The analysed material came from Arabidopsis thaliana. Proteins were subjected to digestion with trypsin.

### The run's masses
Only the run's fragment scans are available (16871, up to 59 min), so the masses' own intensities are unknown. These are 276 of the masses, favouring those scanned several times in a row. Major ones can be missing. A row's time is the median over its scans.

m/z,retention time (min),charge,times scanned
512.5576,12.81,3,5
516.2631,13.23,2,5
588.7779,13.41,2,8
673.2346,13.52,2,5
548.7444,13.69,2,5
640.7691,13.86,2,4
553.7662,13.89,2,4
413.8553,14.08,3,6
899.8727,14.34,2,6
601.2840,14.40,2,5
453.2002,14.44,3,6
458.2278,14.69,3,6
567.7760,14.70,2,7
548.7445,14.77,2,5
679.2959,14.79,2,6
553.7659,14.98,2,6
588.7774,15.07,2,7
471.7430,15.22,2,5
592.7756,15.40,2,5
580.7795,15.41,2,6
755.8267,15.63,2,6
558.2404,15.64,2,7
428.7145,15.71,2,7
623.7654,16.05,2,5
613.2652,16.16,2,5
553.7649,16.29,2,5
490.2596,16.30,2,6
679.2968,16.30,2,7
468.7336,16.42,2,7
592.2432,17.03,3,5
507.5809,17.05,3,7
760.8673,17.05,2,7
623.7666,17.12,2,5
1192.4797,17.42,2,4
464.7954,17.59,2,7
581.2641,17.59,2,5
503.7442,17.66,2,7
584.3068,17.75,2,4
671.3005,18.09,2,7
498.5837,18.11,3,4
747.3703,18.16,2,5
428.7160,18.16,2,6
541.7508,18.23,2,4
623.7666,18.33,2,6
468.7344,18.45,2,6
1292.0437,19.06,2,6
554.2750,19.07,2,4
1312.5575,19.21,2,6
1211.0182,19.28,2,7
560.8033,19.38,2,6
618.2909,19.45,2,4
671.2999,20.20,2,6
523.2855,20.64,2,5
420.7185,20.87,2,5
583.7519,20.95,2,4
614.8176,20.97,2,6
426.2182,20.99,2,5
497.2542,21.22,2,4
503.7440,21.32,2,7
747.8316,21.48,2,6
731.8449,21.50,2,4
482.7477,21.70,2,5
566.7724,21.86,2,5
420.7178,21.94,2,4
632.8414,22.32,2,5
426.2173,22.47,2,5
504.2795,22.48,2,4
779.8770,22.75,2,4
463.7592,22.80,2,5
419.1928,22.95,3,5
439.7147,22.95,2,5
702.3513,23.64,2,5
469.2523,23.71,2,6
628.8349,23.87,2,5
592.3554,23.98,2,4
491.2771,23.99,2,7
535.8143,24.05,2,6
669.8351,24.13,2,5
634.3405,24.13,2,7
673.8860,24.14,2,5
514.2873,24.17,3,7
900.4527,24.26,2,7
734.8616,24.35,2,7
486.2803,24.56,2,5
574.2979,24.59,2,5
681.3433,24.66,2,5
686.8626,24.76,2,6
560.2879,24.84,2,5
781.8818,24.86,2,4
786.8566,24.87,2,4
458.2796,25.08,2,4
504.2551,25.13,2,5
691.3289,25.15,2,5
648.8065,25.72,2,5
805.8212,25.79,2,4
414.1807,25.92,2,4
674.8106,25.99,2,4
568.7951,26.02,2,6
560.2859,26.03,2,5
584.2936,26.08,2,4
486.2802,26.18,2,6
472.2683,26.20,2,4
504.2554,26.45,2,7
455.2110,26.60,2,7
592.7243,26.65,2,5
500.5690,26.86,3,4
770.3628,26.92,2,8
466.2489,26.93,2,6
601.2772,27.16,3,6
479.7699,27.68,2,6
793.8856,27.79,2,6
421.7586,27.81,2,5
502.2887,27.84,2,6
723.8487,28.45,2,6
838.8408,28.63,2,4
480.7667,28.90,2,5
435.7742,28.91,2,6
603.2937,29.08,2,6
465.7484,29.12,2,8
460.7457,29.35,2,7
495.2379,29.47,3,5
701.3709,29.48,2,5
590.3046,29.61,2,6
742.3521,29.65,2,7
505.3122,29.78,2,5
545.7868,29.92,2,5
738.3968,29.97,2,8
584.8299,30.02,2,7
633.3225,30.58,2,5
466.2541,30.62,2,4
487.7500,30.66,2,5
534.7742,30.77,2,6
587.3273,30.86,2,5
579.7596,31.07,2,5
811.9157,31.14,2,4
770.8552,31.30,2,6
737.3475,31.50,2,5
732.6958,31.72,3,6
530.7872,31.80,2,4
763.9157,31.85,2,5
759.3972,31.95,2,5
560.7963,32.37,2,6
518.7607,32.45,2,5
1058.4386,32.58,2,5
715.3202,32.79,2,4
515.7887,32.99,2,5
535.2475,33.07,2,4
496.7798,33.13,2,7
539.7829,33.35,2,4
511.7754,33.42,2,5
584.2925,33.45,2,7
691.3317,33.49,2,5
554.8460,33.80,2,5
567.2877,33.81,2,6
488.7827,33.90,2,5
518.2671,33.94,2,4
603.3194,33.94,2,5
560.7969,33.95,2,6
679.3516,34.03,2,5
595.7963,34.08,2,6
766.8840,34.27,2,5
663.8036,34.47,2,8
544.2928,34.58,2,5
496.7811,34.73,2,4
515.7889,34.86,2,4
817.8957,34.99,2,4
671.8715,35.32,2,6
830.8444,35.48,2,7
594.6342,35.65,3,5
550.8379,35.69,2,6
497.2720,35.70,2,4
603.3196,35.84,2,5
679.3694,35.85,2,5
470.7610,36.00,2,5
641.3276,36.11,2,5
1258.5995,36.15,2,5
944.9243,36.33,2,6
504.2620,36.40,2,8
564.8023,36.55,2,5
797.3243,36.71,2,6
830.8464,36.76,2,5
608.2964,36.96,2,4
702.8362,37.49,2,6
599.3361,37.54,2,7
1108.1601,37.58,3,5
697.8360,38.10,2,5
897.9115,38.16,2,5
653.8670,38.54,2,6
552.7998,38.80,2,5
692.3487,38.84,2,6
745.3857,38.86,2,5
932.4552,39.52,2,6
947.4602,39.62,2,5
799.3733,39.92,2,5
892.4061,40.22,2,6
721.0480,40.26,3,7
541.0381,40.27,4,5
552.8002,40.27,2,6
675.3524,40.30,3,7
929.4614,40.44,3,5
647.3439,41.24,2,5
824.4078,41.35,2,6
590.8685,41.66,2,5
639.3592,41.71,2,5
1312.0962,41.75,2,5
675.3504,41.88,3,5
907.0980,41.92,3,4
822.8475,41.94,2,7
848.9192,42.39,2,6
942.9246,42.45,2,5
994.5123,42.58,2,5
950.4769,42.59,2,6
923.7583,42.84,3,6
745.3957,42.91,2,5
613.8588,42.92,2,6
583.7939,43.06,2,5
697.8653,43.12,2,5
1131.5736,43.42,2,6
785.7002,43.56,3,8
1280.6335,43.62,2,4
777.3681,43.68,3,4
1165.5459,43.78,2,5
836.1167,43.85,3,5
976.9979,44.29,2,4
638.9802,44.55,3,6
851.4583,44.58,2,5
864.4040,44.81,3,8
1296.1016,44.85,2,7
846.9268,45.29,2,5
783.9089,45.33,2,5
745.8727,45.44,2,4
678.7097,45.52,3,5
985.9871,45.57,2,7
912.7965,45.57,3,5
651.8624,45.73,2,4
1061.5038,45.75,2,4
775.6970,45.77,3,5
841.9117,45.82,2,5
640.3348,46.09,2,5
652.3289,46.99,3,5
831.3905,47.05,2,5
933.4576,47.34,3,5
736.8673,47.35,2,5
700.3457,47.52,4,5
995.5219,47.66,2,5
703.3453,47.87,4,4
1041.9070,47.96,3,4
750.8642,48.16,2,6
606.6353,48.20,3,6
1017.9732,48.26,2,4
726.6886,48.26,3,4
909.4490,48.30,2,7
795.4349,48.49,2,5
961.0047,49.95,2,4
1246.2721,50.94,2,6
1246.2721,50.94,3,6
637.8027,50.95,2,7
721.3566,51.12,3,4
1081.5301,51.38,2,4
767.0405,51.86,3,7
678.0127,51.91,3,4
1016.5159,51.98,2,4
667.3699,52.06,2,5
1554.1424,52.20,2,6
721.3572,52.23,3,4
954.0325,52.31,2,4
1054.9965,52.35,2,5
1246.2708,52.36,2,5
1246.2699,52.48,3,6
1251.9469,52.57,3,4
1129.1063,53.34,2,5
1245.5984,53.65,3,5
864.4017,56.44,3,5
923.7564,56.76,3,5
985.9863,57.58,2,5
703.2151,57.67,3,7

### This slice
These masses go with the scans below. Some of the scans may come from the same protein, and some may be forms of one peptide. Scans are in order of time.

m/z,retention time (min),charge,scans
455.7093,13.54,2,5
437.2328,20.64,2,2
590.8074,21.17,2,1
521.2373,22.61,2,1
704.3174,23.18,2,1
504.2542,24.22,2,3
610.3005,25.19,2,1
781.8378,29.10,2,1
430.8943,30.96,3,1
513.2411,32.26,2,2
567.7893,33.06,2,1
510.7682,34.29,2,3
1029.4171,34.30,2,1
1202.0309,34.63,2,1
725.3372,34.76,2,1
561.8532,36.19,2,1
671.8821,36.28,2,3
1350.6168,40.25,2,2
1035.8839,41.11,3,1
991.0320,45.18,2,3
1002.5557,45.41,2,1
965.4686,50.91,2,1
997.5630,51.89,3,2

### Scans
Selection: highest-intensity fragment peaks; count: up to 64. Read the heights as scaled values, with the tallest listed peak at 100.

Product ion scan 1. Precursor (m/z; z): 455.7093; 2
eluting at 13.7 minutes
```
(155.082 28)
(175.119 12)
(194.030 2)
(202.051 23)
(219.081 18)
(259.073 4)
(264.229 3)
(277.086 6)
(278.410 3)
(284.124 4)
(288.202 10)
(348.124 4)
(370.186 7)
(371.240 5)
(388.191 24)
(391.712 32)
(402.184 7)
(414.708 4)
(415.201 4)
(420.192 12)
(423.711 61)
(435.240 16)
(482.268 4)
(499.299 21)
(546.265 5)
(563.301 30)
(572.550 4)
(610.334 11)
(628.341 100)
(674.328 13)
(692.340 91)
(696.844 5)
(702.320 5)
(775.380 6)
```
Putative peptide: AM(+15.99)EGMSLR (confidence 99%)
Source protein: Ribonuclease II, chloroplastic/mitochondrial (RNR1, Q6NQJ6)
Marked peaks:
- y1, 175.119
- y2, 288.202
- y5, 563.301
- y6, 692.340
- y7(2+), 420.192
- b2, 219.081
- b3, 348.124
- y6-H2O, 674.328
- y7-CH4SO, 775.380
- y7-CH4SO(2+), 388.191
- b2-CH4SO, 155.082
- b3-CH4SO, 284.124
- p-CH4SO(2+), 423.711

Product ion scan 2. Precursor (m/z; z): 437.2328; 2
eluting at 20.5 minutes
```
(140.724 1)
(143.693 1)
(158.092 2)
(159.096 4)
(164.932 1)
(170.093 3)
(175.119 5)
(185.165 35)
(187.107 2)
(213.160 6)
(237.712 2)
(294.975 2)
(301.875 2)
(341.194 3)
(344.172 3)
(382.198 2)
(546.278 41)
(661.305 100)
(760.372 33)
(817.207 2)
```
Putative peptide: IVDGQWR (confidence 98%)
Source protein: SNF1-related protein kinase regulatory subunit beta-2 (KINB2, Q9SCY5)
Marked peaks:
- y1, 175.119
- y4, 546.278
- y5, 661.305
- y6, 760.372
- b2, 213.160
- y1-NH3, 158.092
- y2-NH3, 344.172
- a2, 185.165

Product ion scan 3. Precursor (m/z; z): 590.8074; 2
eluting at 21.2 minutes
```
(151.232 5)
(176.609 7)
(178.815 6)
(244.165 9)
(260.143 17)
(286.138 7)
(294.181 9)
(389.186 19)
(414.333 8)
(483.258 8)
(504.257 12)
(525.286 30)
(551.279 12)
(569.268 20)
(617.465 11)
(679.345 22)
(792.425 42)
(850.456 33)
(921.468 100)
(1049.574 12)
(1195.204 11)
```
Putative peptide: MKEIQEQFK (confidence 99%)
Source protein: Probable alpha,alpha-trehalose-phosphate synthase [UDP-forming] 9 (TPS9, Q9LRA7)
Marked peaks:
- y2, 294.181
- y4, 551.279
- y5, 679.345
- y6, 792.425
- y7, 921.468
- y8(2+), 525.286
- b2, 260.143
- b3, 389.186

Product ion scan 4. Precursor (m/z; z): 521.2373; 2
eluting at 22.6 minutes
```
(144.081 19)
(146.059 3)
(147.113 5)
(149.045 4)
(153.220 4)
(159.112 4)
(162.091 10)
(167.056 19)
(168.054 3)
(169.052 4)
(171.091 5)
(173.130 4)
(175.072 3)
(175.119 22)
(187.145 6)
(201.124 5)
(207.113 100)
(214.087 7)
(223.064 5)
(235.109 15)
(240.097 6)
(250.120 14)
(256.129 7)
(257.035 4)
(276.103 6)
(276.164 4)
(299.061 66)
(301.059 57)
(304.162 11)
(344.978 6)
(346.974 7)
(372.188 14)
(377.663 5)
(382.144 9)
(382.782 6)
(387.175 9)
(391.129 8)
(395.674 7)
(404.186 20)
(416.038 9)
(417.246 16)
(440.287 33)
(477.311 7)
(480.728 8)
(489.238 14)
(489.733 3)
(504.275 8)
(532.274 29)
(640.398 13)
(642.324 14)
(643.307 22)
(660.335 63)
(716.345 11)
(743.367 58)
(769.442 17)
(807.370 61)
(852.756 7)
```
Putative peptide: SFM(+15.99)QDLER (confidence 99%)
Source protein: Probable alpha,alpha-trehalose-phosphate synthase [UDP-forming] 9 (TPS9, Q9LRA7) (or a close relative)
Marked peaks:
- y1, 175.119
- y2, 304.162
- y3, 417.246
- y4, 532.274
- y5, 660.335
- y6, 807.370
- y6(2+), 404.186
- b2, 235.109
- b3, 382.144
- y5-H2O, 642.324
- y5-NH3, 643.307
- y6-CH4SO, 743.367
- y6-CH4SO(2+), 372.188
- y6-NH3(2+), 395.674
- a2, 207.113
- p-CH4SO(2+), 489.238
- int(M(+15.99)Q), 276.103
- int(M(+15.99)QD), 391.129

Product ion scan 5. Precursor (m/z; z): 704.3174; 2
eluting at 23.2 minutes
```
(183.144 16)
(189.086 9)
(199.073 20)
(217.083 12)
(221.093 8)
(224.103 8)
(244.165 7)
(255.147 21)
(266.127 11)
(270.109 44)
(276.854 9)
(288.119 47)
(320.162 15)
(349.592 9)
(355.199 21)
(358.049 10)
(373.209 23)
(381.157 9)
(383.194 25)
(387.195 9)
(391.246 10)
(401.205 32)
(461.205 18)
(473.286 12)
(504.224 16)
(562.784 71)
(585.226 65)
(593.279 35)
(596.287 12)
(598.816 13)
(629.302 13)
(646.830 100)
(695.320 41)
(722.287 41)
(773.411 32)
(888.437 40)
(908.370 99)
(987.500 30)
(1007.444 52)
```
Putative peptide: ESALVWHHQDAD (confidence 99%)
Source protein: Probable alpha,alpha-trehalose-phosphate synthase [UDP-forming] 9 (TPS9, Q9LRA7) (or a close relative)
Marked peaks:
- y5, 585.226
- y6, 722.287
- y7, 908.370
- y8, 1007.444
- y8(2+), 504.224
- y10(2+), 596.287
- b2, 217.083
- b3, 288.119
- b4, 401.205
- b2-H2O, 199.073
- b3-H2O, 270.109
- b4-H2O, 383.194
- b10-H2O(2+), 593.279
- b11-NH3(2+), 629.302
- a2, 189.086
- a4, 373.209
- p-H2O(2+), 695.320
- int(HQ), 266.127
- int(HQD), 381.157
- int(WHH), 461.205

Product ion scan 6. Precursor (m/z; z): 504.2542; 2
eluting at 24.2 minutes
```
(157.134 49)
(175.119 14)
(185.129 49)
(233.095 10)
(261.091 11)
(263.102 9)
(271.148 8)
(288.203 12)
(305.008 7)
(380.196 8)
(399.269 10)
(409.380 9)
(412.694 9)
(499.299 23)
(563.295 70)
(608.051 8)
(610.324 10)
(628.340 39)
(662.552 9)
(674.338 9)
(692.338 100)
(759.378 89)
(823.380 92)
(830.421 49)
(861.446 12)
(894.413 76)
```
Against scan 1, the neutral mass is about 97.09 Da heavier. The peaks in common include that scan's y1, y2, y5 and y6.
Putative peptide: LAMEGMSLR (confidence 99%)
Source protein: Ribonuclease II, chloroplastic/mitochondrial (RNR1, Q6NQJ6)
Marked peaks:
- y1, 175.119
- y2, 288.203
- y5, 563.295
- y6, 692.338
- y7, 823.380
- y8, 894.413
- b2, 185.129
- y6-H2O, 674.338
- a2, 157.134
- int(ME-CO), 233.095
- int(ME), 261.091

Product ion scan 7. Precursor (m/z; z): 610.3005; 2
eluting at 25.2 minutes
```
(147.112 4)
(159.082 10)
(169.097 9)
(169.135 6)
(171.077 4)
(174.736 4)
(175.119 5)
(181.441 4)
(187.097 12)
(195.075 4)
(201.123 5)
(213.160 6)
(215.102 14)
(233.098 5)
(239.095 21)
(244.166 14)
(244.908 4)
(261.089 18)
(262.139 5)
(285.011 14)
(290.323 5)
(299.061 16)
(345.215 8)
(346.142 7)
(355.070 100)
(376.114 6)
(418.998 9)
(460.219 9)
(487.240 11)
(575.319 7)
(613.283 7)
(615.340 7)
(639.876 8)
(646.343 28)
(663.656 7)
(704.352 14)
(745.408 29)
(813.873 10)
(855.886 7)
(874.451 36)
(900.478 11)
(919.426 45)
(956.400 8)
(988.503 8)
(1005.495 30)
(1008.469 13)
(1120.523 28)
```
Putative peptide: VDMEVETATPK (confidence 99%)
Source protein: Protein EMBRYO DEFECTIVE 514 (EMB514, Q8L557)
Marked peaks:
- y1, 147.112
- y2, 244.166
- y3, 345.215
- y6, 646.343
- y7, 745.408
- y8, 874.451
- y9, 1005.495
- y10, 1120.523
- b2, 215.102
- b3, 346.142

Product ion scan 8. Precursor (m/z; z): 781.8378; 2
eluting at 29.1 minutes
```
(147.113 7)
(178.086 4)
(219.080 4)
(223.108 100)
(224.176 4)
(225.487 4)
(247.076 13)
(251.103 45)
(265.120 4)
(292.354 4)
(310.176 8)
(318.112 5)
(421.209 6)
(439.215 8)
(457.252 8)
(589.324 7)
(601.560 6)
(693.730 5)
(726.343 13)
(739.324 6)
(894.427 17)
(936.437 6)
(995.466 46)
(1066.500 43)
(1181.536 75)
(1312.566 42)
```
Putative peptide: SYMDATD(-18.01)GSTIEYK (confidence 55%) or SYMDATDGS(-18.01)TIEYK (confidence 25%) or SYMDATDGST(-18.01)IEYK (confidence 5%)
Source protein: Probable alpha,alpha-trehalose-phosphate synthase [UDP-forming] 9 (TPS9, Q9LRA7)
Marked peaks for the first candidate:
- y1, 147.113
- y2, 310.176
- y3, 439.215
- y8, 894.427
- y9, 995.466
- y10, 1066.500
- y11, 1181.536
- y12, 1312.566
- b2, 251.103
- y3-H2O, 421.209
- a2, 223.108
- int(MD-CO), 219.080
- int(MD), 247.076
- int(MDA), 318.112

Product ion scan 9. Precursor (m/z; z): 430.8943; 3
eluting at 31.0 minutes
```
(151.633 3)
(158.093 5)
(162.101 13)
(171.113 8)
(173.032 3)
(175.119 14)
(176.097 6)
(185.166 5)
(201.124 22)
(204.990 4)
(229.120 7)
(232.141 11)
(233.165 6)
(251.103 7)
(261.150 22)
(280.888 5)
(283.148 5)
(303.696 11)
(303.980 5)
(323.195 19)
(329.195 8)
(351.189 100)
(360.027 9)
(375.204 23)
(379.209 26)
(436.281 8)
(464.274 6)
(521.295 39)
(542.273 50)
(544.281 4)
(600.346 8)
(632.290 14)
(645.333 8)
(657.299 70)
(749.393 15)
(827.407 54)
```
Putative peptide: RGHIGLDYFGR (confidence 99%)
Source protein: Probable alpha,alpha-trehalose-phosphate synthase [UDP-forming] 9 (TPS9, Q9LRA7) (or a close relative)
Marked peaks:
- y1, 175.119
- y2, 232.141
- y3, 379.209
- y4, 542.273
- y5, 657.299
- y7, 827.407
- b3, 351.189
- b3(2+), 176.097
- b4, 464.274
- b5, 521.295
- b5(2+), 261.150
- b7(2+), 375.204
- y1-NH3, 158.093
- a3, 323.195
- a4, 436.281
- int(IG), 171.113
- int(LD-CO), 201.124
- int(LD), 229.120

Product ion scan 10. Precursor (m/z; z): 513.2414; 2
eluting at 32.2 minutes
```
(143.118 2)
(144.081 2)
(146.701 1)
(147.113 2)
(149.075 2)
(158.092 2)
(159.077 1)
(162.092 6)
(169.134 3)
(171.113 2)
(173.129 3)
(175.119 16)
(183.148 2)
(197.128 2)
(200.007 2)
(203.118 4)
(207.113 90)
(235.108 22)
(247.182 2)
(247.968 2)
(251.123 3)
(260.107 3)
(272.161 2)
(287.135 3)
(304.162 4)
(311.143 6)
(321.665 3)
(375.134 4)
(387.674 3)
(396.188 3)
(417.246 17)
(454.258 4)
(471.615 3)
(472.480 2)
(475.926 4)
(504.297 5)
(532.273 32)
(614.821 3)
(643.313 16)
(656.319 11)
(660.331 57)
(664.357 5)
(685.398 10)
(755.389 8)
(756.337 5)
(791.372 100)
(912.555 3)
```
Relative to scan 4, this peptide measures about 15.99 Da lighter. Shared peaks include scan 4's b2, y1, y2, y3, y4 and y5. Shifted by that mass, divided by the ion's charge: scan 4's y6 to 791.372, y6(2+) to 396.188.
Putative peptide: SFMQDLER (confidence 99%)
Source protein: Probable alpha,alpha-trehalose-phosphate synthase [UDP-forming] 9 (TPS9, Q9LRA7) (or a close relative)
Marked peaks:
- y1, 175.119
- y2, 304.162
- y3, 417.246
- y4, 532.273
- y5, 660.331
- y6, 791.372
- y6(2+), 396.188
- b2, 235.108
- y1-NH3, 158.092
- y2-NH3, 287.135
- y5-H2O(2+), 321.665
- y6-NH3(2+), 387.674
- a2, 207.113
- int(MQ), 260.107
- int(MQD), 375.134

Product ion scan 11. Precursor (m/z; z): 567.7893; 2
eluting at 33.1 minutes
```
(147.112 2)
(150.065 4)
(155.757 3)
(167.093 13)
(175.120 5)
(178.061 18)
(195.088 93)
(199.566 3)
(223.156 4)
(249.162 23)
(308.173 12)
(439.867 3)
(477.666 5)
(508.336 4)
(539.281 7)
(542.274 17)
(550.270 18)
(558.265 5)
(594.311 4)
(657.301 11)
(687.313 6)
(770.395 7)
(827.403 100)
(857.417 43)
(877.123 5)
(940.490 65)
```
Against scan 9, the neutral mass is about 156.10 Da lighter. Recurring here: scan 9's y1, y4, y5 and y7. Moved by the same mass: that scan's b3 to 195.088 (b2 here), b4 to 308.173 (b3 here).
Putative peptide: GHIGLDYFGR (confidence 99%)
Source protein: Probable alpha,alpha-trehalose-phosphate synthase [UDP-forming] 9 (TPS9, Q9LRA7) (or a close relative)
Marked peaks:
- y1, 175.120
- y4, 542.274
- y5, 657.301
- y7, 827.403
- y8, 940.490
- y9(2+), 539.281
- b2, 195.088
- b3, 308.173
- a2, 167.093

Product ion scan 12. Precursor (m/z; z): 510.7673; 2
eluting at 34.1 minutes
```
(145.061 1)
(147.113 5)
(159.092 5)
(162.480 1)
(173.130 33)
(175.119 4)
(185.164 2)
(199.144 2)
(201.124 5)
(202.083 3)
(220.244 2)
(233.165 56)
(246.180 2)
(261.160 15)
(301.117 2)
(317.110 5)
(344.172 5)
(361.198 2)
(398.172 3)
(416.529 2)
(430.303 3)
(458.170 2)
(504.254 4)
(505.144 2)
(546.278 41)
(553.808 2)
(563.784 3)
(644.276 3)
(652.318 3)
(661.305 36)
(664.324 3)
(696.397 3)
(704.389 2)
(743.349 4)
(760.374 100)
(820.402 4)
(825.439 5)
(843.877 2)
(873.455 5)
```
Compared with scan 2, the neutral mass is about 147.07 Da heavier. Recurring here: that scan's y1, y4, y5 and y6.
Putative peptide: FIVDGQWR (confidence 99%)
Source protein: SNF1-related protein kinase regulatory subunit beta-2 (KINB2, Q9SCY5)
Marked peaks:
- y1, 175.119
- y2, 361.198
- y4, 546.278
- y5, 661.305
- y6, 760.374
- y7, 873.455
- b2, 261.160
- y2-NH3, 344.172
- y5-NH3, 644.276
- y6-NH3, 743.349
- a2, 233.165
- Imm-W, 159.092

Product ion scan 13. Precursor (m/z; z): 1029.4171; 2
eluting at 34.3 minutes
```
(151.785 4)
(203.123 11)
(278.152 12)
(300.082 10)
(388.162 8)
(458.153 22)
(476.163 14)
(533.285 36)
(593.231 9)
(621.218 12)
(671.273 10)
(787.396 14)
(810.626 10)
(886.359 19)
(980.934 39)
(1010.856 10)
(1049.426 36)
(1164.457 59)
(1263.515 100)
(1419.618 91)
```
Putative peptide: DSDGTYGVVDYTNYDDMK (confidence 90%)
Source protein: Serine/arginine-rich splicing factor SR34A (SR34A, A2RVS6)
Marked peaks:
- y2, 278.152
- y5, 671.273
- y7, 886.359
- y8, 1049.426
- y9, 1164.457
- y10, 1263.515
- y12, 1419.618
- b5, 476.163
- b3-H2O, 300.082
- b5-H2O, 458.153
- b6-H2O, 621.218

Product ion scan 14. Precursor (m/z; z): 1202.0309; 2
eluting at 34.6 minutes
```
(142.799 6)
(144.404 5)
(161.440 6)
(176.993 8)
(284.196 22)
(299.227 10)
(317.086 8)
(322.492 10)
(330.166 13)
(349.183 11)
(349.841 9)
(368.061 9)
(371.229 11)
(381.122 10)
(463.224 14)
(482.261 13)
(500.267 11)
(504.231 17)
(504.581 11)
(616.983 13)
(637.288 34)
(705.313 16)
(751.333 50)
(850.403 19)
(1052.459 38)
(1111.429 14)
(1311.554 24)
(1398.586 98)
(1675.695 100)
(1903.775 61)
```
Putative peptide: GIISELDGGYSDGSSDVNSSNSSR (confidence 99%)
Source protein: Probable alpha,alpha-trehalose-phosphate synthase [UDP-forming] 9 (TPS9, Q9LRA7)
Marked peaks:
- y3, 349.183
- y4, 463.224
- y6, 637.288
- y7, 751.333
- y8, 850.403
- y10, 1052.459
- y13, 1311.554
- y14, 1398.586
- y17, 1675.695
- y19, 1903.775
- b3, 284.196
- b4, 371.229
- b5, 500.267
- b5-H2O, 482.261
- int(ISE), 330.166

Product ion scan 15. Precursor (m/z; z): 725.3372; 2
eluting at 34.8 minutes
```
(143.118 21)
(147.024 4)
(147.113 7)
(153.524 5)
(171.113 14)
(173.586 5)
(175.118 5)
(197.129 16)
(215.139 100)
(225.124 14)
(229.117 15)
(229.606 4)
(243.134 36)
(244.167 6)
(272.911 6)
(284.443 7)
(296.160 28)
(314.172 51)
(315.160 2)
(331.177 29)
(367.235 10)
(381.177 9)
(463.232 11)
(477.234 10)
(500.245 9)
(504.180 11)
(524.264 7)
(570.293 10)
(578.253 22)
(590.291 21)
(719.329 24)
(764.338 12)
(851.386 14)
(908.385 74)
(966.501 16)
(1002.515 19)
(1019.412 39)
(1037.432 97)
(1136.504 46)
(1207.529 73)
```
Putative peptide: EIAVEGSWDNW(+15.99)K (confidence 75%)
Source protein: SNF1-related protein kinase regulatory subunit beta-2 (KINB2, Q9SCY5), if the peptide is right
Marked peaks:
- y1, 147.113
- y3, 463.232
- y4, 578.253
- y5, 764.338
- y7, 908.385
- y8, 1037.432
- y9, 1136.504
- y10, 1207.529
- b2, 243.134
- b3, 314.172
- y2-H2O, 331.177
- y8-H2O, 1019.412
- b2-H2O, 225.124
- b3-H2O, 296.160
- b5-H2O, 524.264
- a2, 215.139
- int(AV-CO), 143.118
- int(AV), 171.113
- int(VE), 229.117

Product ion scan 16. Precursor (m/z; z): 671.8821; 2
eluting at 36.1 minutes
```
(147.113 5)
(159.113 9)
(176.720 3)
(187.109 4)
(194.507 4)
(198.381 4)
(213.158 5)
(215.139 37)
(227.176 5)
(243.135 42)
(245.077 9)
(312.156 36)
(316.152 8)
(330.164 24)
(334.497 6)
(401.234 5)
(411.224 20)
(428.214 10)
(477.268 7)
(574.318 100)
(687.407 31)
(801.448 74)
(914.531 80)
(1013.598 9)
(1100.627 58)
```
Putative peptide: LESVLNLPSTAAK (confidence 99%)
Source protein: Probable alpha,alpha-trehalose-phosphate synthase [UDP-forming] 9 (TPS9, Q9LRA7)
Marked peaks:
- y1, 147.113
- y5, 477.268
- y6, 574.318
- y7, 687.407
- y8, 801.448
- y8(2+), 401.234
- y9, 914.531
- y10, 1013.598
- y11, 1100.627
- b2, 243.135
- b3, 330.164
- b3-H2O, 312.156
- b4-H2O, 411.224
- a2, 215.139
- int(SV-CO), 159.113
- int(SV), 187.109
- int(ESV), 316.152
- int(PSTAA), 428.214

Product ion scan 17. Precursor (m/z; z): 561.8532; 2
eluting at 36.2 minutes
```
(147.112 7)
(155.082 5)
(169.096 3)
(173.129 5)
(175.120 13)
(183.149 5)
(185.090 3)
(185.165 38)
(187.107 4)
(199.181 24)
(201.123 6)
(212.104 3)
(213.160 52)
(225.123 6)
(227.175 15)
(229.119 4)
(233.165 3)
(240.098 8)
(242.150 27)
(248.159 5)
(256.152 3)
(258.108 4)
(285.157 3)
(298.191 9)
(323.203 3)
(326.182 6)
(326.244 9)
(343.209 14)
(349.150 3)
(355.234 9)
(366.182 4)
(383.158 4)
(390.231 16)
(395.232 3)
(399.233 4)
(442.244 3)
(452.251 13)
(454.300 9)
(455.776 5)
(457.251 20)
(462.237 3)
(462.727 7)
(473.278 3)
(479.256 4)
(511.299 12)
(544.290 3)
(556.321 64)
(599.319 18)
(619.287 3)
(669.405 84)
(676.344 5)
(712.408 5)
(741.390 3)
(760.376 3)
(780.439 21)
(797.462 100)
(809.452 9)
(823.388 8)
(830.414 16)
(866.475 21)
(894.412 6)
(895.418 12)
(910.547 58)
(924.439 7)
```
Putative peptide: VLIQIVNPAR (confidence 99%)
Source protein: Probable alpha,alpha-trehalose-phosphate synthase [UDP-forming] 9 (TPS9, Q9LRA7) (or a close relative)
Marked peaks:
- y1, 175.120
- y3, 343.209
- y4, 457.251
- y5, 556.321
- y6, 669.405
- y7, 797.462
- y7(2+), 399.233
- y8, 910.547
- y8(2+), 455.776
- b2, 213.160
- b3, 326.244
- b4, 454.300
- y3-NH3, 326.182
- y7-NH3, 780.439
- a2, 185.165
- int(PA), 169.096
- int(LI-CO), 199.181
- int(NP), 212.104
- int(LI), 227.175
- int(IQ), 242.150
- int(LIQ), 355.234

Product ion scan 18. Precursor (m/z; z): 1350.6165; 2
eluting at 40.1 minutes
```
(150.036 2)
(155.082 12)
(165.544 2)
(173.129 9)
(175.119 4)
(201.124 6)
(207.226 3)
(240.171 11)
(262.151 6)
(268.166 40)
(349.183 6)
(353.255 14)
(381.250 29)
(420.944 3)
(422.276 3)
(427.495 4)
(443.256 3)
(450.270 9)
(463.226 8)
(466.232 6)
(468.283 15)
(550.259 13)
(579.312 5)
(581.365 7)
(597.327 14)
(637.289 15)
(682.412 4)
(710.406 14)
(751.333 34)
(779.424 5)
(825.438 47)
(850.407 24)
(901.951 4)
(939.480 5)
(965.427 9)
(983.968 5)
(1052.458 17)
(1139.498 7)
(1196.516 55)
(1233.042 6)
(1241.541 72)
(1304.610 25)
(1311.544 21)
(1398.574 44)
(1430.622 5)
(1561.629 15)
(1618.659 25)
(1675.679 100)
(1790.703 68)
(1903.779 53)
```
Against scan 14, this peptide measures about 297.17 Da heavier. Shared peaks include scan 14's y6, y7, y8, y10, y13, y14, y17 and y19. Moved by the same mass: scan 14's b3 to 581.365 (b6 here).
Putative peptide: TVPGIISELDGGYSDGSSDVNSSNSSR (confidence 99%)
Source protein: Probable alpha,alpha-trehalose-phosphate synthase [UDP-forming] 9 (TPS9, Q9LRA7)
Marked peaks:
- y1, 175.119
- y2, 262.151
- y3, 349.183
- y4, 463.226
- y5, 550.259
- y6, 637.289
- y7, 751.333
- y8, 850.407
- y9, 965.427
- y10, 1052.458
- y11, 1139.498
- y12, 1196.516
- y13, 1311.544
- y14, 1398.574
- y15, 1561.629
- y16, 1618.659
- y17, 1675.679
- y18, 1790.703
- y19, 1903.779
- b2, 201.124
- b5, 468.283
- b6, 581.365
- y25-H2O(2+), 1241.541
- b5-H2O, 450.270
- b8-H2O, 779.424
- a2, 173.129
- int(PG), 155.082
- int(PGI), 268.166
- int(PGII), 381.250
- int(PGIISE), 597.327

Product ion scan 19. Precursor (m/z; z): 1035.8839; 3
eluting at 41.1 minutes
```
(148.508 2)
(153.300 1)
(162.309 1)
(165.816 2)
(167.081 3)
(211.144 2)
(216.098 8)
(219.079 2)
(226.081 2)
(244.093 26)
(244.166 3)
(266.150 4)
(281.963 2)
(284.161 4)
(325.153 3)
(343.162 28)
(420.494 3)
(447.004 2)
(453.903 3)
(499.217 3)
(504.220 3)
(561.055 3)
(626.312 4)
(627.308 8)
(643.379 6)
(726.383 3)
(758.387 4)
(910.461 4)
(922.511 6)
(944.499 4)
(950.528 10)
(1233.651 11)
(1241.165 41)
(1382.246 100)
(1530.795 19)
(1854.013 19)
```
Putative peptide: NEVPSVPSNEAKPLLPSLSTTSVDVSVNPK (confidence 90%)
Source protein: Transcription regulator (NOT1, F4HVV6)
Marked peaks:
- y2, 244.166
- y6, 643.379
- y9, 944.499
- y12, 1233.651
- y15, 1530.795
- y18, 1854.013
- y27(2+), 1382.246
- b2, 244.093
- b3, 343.162
- b6, 626.312
- b2-H2O, 226.081
- b3-H2O, 325.153
- a2, 216.098
- int(PL), 211.144
- int(VPS-H2O), 266.150
- int(VPS), 284.161
- int(PSNEA), 499.217
- int(PSNEAK), 627.308

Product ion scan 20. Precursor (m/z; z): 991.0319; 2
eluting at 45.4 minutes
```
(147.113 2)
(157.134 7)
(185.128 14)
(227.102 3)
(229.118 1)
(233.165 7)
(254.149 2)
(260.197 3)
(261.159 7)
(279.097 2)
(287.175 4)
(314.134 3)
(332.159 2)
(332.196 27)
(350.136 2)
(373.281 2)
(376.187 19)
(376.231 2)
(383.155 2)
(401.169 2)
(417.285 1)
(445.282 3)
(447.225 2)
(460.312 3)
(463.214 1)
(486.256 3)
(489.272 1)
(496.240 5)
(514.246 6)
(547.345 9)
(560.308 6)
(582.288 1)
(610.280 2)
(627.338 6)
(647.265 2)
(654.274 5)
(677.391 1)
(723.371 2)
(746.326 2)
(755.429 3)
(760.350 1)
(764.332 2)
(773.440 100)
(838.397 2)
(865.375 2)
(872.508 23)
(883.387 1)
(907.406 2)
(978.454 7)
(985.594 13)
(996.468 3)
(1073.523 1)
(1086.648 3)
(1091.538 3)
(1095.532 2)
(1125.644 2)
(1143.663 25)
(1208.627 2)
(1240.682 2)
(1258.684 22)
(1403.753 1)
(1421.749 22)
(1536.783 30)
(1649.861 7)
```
Putative peptide: AIFLDYDGTLVPESSIIK (confidence 99%)
Source protein: Probable alpha,alpha-trehalose-phosphate synthase [UDP-forming] 9 (TPS9, Q9LRA7)
Marked peaks:
- y1, 147.113
- y2, 260.197
- y3, 373.281
- y4, 460.312
- y5, 547.345
- y7, 773.440
- y8, 872.508
- y9, 985.594
- y10, 1086.648
- y11, 1143.663
- y12, 1258.684
- y13, 1421.749
- y14, 1536.783
- y15, 1649.861
- b2, 185.128
- b3, 332.196
- b4, 445.282
- b5, 560.308
- b6, 723.371
- b7, 838.397
- b9, 996.468
- b11, 1208.627
- y7-H2O, 755.429
- y11-H2O, 1125.644
- y12-H2O, 1240.682
- y13-H2O, 1403.753
- b9-H2O, 978.454
- b10-H2O, 1091.538
- a2, 157.134
- a4, 417.285
- int(PE), 227.102
- int(LD), 229.118
- int(IF-CO), 233.165
- int(IF), 261.159
- int(DY), 279.097
- int(PES), 314.134
- int(FLD), 376.187
- int(PESS), 401.169
- int(IFLD), 489.272
- int(PESSII), 627.338

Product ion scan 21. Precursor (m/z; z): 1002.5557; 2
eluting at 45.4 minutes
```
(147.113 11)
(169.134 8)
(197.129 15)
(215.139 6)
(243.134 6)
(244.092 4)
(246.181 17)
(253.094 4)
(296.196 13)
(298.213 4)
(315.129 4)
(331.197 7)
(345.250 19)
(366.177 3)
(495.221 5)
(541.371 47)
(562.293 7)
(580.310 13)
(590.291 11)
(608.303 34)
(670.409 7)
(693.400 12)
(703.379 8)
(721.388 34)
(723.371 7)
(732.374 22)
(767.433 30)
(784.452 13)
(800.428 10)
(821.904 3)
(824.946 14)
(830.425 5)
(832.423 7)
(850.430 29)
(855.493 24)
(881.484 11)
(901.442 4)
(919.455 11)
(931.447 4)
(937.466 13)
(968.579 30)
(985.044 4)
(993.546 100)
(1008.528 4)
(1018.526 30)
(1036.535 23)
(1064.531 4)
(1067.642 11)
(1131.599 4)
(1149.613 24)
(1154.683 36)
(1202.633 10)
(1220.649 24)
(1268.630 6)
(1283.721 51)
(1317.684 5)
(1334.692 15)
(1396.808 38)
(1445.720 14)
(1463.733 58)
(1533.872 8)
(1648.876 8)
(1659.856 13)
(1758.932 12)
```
Putative peptide: ELLDHLESVLANEPVVVK (confidence 99%)
Source protein: Probable alpha,alpha-trehalose-phosphate synthase [UDP-forming] 9 (TPS9, Q9LRA7)
Marked peaks:
- y1, 147.113
- y2, 246.181
- y3, 345.250
- y5, 541.371
- y6, 670.409
- y7, 784.452
- y8, 855.493
- y9, 968.579
- y10, 1067.642
- y11, 1154.683
- y12, 1283.721
- y13, 1396.808
- y14, 1533.872
- y14(2+), 767.433
- y15, 1648.876
- y15(2+), 824.946
- y16(2+), 881.484
- b2, 243.134
- b5, 608.303
- b6, 721.388
- b7, 850.430
- b8, 937.466
- b9, 1036.535
- b10, 1149.613
- b11, 1220.649
- b12, 1334.692
- b13, 1463.733
- b13(2+), 732.374
- b15, 1659.856
- b15(2+), 830.425
- b16, 1758.932
- b5-H2O, 590.291
- b6-H2O, 703.379
- b7-H2O, 832.423
- b8-H2O, 919.455
- b9-H2O, 1018.526
- b10-H2O, 1131.599
- b11-H2O, 1202.633
- b12-NH3, 1317.684
- b13-H2O, 1445.720
- b13-H2O(2+), 723.371
- a2, 215.139
- a5, 580.310
- p-H2O(2+), 993.546
- int(PV-CO), 169.134
- int(PV), 197.129
- int(NE), 244.092
- int(DH), 253.094
- int(PVV), 296.196
- int(VVV), 298.213
- int(ANE), 315.129
- int(LDH), 366.177
- int(DHLE), 495.221

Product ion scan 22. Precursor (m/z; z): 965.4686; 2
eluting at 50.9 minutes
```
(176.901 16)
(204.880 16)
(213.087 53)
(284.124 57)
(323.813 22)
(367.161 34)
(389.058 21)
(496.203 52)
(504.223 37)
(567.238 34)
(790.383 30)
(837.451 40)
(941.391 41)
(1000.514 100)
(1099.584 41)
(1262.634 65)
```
Putative peptide: (-17.03)-QTAPDATYVYFMDLLAK (confidence 99%)
Source protein: 26S proteasome non-ATPase regulatory subunit 8 homolog A (RPN12A, Q9SGW3)
Marked peaks:
- y7, 837.451
- y8, 1000.514
- y9, 1099.584
- y10, 1262.634
- b2, 213.087
- b3, 284.124
- b5, 496.203
- b6, 567.238

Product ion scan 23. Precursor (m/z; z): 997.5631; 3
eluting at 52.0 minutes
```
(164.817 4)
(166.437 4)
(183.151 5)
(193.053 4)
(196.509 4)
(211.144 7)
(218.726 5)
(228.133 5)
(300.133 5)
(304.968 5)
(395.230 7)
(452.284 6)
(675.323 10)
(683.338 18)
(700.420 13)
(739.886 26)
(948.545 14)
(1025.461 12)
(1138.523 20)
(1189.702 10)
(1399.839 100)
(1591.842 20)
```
Putative peptide: IHSENTGNTAILNLLPLLQGNVGLIFTK (confidence 90%)
Source protein: Large ribosomal subunit protein uL10y (RPP0B, Q42112)
Marked peaks:
- y3, 395.230
- y9, 948.545
- y11, 1189.702
- y13, 1399.839
- y13(2+), 700.420
- b10, 1025.461
- b13(2+), 683.338
- b14(2+), 739.886
- b15, 1591.842
- int(LP-CO), 183.151
- int(LP), 211.144
- int(LN), 228.133
- int(QGN), 300.133
- int(PLLQ), 452.284

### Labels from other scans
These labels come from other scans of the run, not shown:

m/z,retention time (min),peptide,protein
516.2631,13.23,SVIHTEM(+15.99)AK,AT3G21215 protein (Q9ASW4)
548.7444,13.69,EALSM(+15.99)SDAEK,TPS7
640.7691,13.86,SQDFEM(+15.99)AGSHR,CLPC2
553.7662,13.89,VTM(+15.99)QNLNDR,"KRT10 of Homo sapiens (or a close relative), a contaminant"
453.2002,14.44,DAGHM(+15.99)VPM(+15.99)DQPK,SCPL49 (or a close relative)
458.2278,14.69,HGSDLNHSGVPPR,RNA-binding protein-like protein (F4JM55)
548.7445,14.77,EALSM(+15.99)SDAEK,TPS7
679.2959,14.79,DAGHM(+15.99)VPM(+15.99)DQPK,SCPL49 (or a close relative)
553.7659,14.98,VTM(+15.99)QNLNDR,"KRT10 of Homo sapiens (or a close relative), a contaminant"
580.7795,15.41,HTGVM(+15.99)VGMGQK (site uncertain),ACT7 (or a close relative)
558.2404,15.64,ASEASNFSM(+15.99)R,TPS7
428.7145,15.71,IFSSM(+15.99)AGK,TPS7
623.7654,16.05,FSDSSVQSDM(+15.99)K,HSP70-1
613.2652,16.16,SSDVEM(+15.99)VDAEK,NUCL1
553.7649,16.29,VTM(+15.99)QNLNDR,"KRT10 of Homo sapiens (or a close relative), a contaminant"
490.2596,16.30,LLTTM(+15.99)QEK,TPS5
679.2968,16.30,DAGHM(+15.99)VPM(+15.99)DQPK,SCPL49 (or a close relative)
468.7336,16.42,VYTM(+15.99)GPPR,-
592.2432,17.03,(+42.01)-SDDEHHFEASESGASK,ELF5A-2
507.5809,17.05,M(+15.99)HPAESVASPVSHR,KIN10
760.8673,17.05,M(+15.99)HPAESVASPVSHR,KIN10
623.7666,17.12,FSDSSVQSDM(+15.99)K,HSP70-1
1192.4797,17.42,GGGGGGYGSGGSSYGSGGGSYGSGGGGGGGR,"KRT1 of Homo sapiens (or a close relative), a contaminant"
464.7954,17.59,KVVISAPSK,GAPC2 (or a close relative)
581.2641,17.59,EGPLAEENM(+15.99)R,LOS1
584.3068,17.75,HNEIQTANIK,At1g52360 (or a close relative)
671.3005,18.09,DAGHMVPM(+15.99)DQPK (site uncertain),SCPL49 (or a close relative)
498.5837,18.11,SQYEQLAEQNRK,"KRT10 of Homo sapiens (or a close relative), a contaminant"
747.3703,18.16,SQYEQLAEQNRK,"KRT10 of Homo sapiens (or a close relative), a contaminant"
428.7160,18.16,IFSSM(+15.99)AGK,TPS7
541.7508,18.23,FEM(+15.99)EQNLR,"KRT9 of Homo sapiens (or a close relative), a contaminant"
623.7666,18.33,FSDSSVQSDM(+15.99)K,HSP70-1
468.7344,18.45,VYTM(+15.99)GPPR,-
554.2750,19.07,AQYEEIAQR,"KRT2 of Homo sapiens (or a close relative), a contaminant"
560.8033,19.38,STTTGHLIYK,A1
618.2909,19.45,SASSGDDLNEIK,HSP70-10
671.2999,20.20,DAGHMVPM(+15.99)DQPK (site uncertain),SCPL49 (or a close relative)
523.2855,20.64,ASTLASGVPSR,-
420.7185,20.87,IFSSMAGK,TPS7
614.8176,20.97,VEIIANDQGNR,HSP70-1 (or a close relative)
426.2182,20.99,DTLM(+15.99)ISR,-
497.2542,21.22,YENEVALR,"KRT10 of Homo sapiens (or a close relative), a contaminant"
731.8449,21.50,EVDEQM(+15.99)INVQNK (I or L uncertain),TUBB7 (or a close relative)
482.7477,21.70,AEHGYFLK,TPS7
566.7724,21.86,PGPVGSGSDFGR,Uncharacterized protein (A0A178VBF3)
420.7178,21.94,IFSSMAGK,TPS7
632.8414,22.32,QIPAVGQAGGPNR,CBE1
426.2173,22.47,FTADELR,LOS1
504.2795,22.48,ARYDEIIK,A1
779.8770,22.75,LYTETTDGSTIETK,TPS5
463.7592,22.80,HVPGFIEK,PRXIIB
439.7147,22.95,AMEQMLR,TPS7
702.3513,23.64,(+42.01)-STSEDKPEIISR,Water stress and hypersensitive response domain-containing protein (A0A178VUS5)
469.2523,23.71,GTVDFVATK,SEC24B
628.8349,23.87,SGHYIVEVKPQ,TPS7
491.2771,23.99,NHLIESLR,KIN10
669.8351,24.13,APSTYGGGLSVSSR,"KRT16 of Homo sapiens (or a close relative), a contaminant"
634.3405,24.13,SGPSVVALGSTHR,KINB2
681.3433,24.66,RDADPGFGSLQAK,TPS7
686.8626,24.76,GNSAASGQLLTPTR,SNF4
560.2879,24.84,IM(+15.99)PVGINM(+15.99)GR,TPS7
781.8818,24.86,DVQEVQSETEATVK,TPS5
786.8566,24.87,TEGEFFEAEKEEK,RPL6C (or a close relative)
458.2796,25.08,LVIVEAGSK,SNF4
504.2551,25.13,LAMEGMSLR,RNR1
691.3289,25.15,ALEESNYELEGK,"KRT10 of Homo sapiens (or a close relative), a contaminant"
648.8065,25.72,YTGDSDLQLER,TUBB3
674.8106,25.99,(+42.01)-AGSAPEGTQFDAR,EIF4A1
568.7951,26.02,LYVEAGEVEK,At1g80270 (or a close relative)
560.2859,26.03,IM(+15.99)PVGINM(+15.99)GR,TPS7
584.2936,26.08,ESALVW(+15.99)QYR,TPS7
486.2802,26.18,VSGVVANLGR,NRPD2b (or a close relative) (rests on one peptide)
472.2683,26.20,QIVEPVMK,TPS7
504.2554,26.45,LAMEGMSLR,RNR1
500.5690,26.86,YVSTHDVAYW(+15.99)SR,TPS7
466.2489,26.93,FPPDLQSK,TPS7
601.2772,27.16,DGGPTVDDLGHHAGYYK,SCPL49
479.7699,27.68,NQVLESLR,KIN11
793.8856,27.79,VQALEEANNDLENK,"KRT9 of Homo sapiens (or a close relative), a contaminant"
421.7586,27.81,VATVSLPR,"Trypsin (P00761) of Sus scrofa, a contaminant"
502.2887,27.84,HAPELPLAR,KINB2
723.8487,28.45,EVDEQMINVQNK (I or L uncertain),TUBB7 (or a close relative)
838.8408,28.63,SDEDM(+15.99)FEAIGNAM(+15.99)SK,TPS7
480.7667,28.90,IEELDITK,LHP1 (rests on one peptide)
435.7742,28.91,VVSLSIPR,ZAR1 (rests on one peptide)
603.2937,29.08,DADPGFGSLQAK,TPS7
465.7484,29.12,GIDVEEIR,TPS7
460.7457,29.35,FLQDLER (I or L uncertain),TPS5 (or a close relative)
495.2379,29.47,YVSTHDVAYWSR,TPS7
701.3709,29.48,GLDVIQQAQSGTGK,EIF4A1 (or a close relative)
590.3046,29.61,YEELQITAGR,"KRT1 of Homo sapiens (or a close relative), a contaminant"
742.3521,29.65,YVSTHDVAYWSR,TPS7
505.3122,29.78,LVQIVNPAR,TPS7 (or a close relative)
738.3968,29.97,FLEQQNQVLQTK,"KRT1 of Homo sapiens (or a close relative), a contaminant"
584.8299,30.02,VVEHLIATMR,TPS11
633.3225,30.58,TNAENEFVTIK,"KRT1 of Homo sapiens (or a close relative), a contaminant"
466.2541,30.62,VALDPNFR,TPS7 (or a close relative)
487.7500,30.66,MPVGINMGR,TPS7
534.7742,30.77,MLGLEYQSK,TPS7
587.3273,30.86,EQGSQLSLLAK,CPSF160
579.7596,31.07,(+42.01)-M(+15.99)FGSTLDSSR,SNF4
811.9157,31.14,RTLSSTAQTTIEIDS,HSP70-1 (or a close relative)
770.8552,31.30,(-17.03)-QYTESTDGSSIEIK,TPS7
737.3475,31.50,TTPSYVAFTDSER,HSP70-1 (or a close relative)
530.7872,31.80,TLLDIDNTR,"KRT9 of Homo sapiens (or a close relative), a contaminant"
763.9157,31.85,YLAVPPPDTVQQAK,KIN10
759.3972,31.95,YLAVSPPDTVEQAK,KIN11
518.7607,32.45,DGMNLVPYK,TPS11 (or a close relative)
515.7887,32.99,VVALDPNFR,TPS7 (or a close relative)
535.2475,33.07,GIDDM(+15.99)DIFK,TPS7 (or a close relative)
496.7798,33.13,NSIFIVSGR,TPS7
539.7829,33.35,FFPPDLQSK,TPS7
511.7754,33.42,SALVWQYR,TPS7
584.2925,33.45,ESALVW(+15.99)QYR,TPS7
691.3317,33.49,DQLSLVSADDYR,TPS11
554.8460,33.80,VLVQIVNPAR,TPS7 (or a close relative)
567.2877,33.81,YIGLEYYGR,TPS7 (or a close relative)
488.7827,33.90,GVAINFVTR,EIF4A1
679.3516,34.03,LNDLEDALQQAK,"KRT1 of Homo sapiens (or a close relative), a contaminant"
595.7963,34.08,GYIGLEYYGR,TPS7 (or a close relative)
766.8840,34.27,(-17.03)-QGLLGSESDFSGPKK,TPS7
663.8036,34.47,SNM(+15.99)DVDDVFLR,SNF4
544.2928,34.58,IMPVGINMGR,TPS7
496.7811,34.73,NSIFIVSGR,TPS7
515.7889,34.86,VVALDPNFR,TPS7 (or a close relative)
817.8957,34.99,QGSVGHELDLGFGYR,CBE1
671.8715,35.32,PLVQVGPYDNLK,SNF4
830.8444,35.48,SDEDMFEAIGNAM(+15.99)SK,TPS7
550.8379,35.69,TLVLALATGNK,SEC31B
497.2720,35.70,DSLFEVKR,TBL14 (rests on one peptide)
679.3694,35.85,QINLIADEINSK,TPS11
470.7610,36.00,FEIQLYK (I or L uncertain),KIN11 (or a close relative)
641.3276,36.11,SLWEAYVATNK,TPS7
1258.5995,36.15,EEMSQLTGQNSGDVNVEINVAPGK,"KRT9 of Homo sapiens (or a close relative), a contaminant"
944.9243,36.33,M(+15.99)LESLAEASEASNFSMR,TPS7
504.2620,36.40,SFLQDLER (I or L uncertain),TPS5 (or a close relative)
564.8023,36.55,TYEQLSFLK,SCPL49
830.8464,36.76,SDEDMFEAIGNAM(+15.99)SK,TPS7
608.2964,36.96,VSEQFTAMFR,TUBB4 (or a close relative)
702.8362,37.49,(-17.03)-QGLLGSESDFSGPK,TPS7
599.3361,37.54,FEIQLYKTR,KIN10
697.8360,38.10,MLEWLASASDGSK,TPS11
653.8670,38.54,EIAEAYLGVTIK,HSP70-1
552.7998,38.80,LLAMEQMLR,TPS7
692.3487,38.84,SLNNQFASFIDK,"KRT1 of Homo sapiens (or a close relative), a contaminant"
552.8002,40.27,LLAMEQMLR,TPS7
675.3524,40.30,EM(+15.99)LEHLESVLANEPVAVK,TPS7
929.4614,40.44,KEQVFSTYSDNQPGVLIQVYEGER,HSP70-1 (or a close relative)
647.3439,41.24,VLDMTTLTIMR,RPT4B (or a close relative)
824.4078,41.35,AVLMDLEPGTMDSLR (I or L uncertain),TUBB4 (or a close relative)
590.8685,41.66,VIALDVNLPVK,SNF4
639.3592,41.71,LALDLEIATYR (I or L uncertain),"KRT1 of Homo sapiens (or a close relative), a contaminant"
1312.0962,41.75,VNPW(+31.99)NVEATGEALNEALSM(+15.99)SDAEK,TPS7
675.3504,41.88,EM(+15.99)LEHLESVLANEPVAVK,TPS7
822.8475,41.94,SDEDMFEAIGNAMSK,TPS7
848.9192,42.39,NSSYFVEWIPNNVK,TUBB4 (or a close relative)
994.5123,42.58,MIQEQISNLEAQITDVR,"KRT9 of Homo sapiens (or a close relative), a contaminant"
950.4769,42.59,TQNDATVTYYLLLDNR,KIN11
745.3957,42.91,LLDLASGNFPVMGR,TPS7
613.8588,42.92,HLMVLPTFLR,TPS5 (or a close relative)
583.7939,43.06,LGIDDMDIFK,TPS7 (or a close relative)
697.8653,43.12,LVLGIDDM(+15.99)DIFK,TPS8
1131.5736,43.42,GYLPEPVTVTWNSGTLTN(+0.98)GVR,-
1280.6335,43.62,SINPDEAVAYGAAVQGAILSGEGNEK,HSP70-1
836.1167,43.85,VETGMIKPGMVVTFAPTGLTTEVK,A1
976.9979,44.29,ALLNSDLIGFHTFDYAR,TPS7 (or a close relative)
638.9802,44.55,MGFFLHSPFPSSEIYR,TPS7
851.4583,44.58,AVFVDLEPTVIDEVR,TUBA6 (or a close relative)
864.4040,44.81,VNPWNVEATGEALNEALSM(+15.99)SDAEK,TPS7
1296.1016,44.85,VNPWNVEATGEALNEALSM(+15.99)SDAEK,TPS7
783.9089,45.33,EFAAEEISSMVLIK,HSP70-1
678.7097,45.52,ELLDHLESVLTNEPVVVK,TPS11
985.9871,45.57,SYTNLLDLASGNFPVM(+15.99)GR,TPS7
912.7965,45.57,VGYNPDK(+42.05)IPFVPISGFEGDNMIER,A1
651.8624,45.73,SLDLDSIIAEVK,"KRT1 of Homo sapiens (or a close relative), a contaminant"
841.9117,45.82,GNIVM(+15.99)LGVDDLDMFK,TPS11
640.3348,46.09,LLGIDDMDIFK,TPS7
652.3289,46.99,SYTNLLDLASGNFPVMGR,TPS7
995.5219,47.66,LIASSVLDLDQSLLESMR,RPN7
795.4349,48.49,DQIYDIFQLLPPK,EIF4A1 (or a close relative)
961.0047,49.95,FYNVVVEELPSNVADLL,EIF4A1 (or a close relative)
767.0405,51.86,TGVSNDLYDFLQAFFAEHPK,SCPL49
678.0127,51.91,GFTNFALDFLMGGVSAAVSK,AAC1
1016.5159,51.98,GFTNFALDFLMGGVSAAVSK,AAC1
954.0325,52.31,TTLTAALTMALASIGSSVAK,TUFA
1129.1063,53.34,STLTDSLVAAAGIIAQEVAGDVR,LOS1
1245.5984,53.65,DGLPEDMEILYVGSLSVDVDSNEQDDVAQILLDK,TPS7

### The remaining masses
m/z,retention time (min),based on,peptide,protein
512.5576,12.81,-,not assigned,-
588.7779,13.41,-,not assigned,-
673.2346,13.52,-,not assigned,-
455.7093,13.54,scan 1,AM(+15.99)EGMSLR,RNR1
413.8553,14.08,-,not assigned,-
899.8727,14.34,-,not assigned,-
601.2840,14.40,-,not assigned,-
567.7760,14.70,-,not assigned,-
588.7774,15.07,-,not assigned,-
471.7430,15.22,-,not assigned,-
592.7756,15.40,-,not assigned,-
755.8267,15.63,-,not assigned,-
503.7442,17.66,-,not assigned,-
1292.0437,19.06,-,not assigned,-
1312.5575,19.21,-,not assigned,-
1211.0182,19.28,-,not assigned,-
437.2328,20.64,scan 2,IVDGQWR,KINB2
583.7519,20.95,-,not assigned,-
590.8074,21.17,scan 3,MKEIQEQFK,TPS9
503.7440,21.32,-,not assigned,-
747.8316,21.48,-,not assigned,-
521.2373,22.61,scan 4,SFM(+15.99)QDLER,TPS9 (or a close relative)
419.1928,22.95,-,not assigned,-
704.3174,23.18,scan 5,ESALVWHHQDAD,TPS9 (or a close relative)
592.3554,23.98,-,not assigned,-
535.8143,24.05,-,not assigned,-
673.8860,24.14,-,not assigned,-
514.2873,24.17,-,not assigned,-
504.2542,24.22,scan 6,LAMEGMSLR,RNR1
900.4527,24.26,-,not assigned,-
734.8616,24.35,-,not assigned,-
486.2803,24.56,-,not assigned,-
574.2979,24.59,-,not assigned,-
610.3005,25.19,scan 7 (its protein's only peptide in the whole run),VDMEVETATPK,EMB514 (rests on one peptide)
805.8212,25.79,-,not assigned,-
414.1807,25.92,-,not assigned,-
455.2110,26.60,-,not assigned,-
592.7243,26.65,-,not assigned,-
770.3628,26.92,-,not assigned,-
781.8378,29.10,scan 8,SYMDATD(-18.01)GSTIEYK (site uncertain),TPS9
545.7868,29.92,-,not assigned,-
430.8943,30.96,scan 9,RGHIGLDYFGR,TPS9 (or a close relative)
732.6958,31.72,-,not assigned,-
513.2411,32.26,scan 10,SFMQDLER,TPS9 (or a close relative)
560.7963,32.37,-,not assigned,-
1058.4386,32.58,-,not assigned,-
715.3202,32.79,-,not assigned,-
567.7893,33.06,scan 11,GHIGLDYFGR,TPS9 (or a close relative)
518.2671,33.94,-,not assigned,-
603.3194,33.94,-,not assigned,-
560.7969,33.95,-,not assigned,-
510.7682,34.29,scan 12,FIVDGQWR,KINB2
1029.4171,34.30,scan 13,DSDGTYGVVDYTNYDDMK,SR34A
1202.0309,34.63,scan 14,GIISELDGGYSDGSSDVNSSNSSR,TPS9
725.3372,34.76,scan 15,EIAVEGSWDNW(+15.99)K (uncertain),"KINB2, if the peptide is right"
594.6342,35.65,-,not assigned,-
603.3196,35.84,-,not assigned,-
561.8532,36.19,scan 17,VLIQIVNPAR,TPS9 (or a close relative)
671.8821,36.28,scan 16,LESVLNLPSTAAK,TPS9
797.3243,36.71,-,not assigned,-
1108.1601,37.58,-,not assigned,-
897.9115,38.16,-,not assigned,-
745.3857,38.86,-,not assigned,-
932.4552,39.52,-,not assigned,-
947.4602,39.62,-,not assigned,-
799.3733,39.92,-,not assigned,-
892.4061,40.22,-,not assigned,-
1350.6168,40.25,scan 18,TVPGIISELDGGYSDGSSDVNSSNSSR,TPS9
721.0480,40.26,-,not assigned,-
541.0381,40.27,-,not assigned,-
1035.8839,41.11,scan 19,NEVPSVPSNEAKPLLPSLSTTSVDVSVNPK,NOT1
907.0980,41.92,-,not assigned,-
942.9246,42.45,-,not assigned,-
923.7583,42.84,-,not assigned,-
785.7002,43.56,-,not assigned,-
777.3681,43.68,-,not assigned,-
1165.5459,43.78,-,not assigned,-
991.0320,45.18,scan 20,AIFLDYDGTLVPESSIIK,TPS9
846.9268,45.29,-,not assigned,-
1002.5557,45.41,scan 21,ELLDHLESVLANEPVVVK,TPS9
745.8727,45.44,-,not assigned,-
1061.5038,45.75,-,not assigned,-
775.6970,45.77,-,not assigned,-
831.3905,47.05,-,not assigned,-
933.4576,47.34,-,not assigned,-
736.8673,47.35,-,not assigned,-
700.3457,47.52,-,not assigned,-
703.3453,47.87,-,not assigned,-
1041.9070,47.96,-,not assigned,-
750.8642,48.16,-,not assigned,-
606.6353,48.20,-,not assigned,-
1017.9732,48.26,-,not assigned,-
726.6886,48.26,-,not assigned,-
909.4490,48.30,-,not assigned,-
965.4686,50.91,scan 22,(-17.03)-QTAPDATYVYFMDLLAK,RPN12A
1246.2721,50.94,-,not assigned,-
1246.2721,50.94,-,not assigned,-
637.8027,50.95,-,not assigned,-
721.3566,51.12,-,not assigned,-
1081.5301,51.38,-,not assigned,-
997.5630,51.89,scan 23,IHSENTGNTAILNLLPLLQGNVGLIFTK,RPP0B
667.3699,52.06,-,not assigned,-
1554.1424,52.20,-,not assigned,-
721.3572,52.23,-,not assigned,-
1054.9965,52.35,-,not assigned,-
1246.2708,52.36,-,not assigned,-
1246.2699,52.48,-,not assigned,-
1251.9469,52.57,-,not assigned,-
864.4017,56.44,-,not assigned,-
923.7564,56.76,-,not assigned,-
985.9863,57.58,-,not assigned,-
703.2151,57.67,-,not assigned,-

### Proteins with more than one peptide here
- Scans 1 and 6: 2 peptides of Ribonuclease II, chloroplastic/mitochondrial (RNR1, Q6NQJ6). These scans cover residues 476-484 of its 803 residues.
- Scans 2 and 12: 2 peptides of SNF1-related protein kinase regulatory subunit beta-2 (KINB2, Q9SCY5). These scans cover residues 152-159 of its 289 residues. Scan 15 may belong here too.
- Scans 3, 4, 5, 8, 9, 10, 11, 14, 16, 17, 18, 20 and 21: 12 peptides of Probable alpha,alpha-trehalose-phosphate synthase [UDP-forming] 9 (TPS9, Q9LRA7). These scans cover residues 32-58, 285-295, 311-332, 371-380, 539-546, 593-610, 691-716 and 726-743 of its 867 residues. 5 of the peptides could also come from a close relative.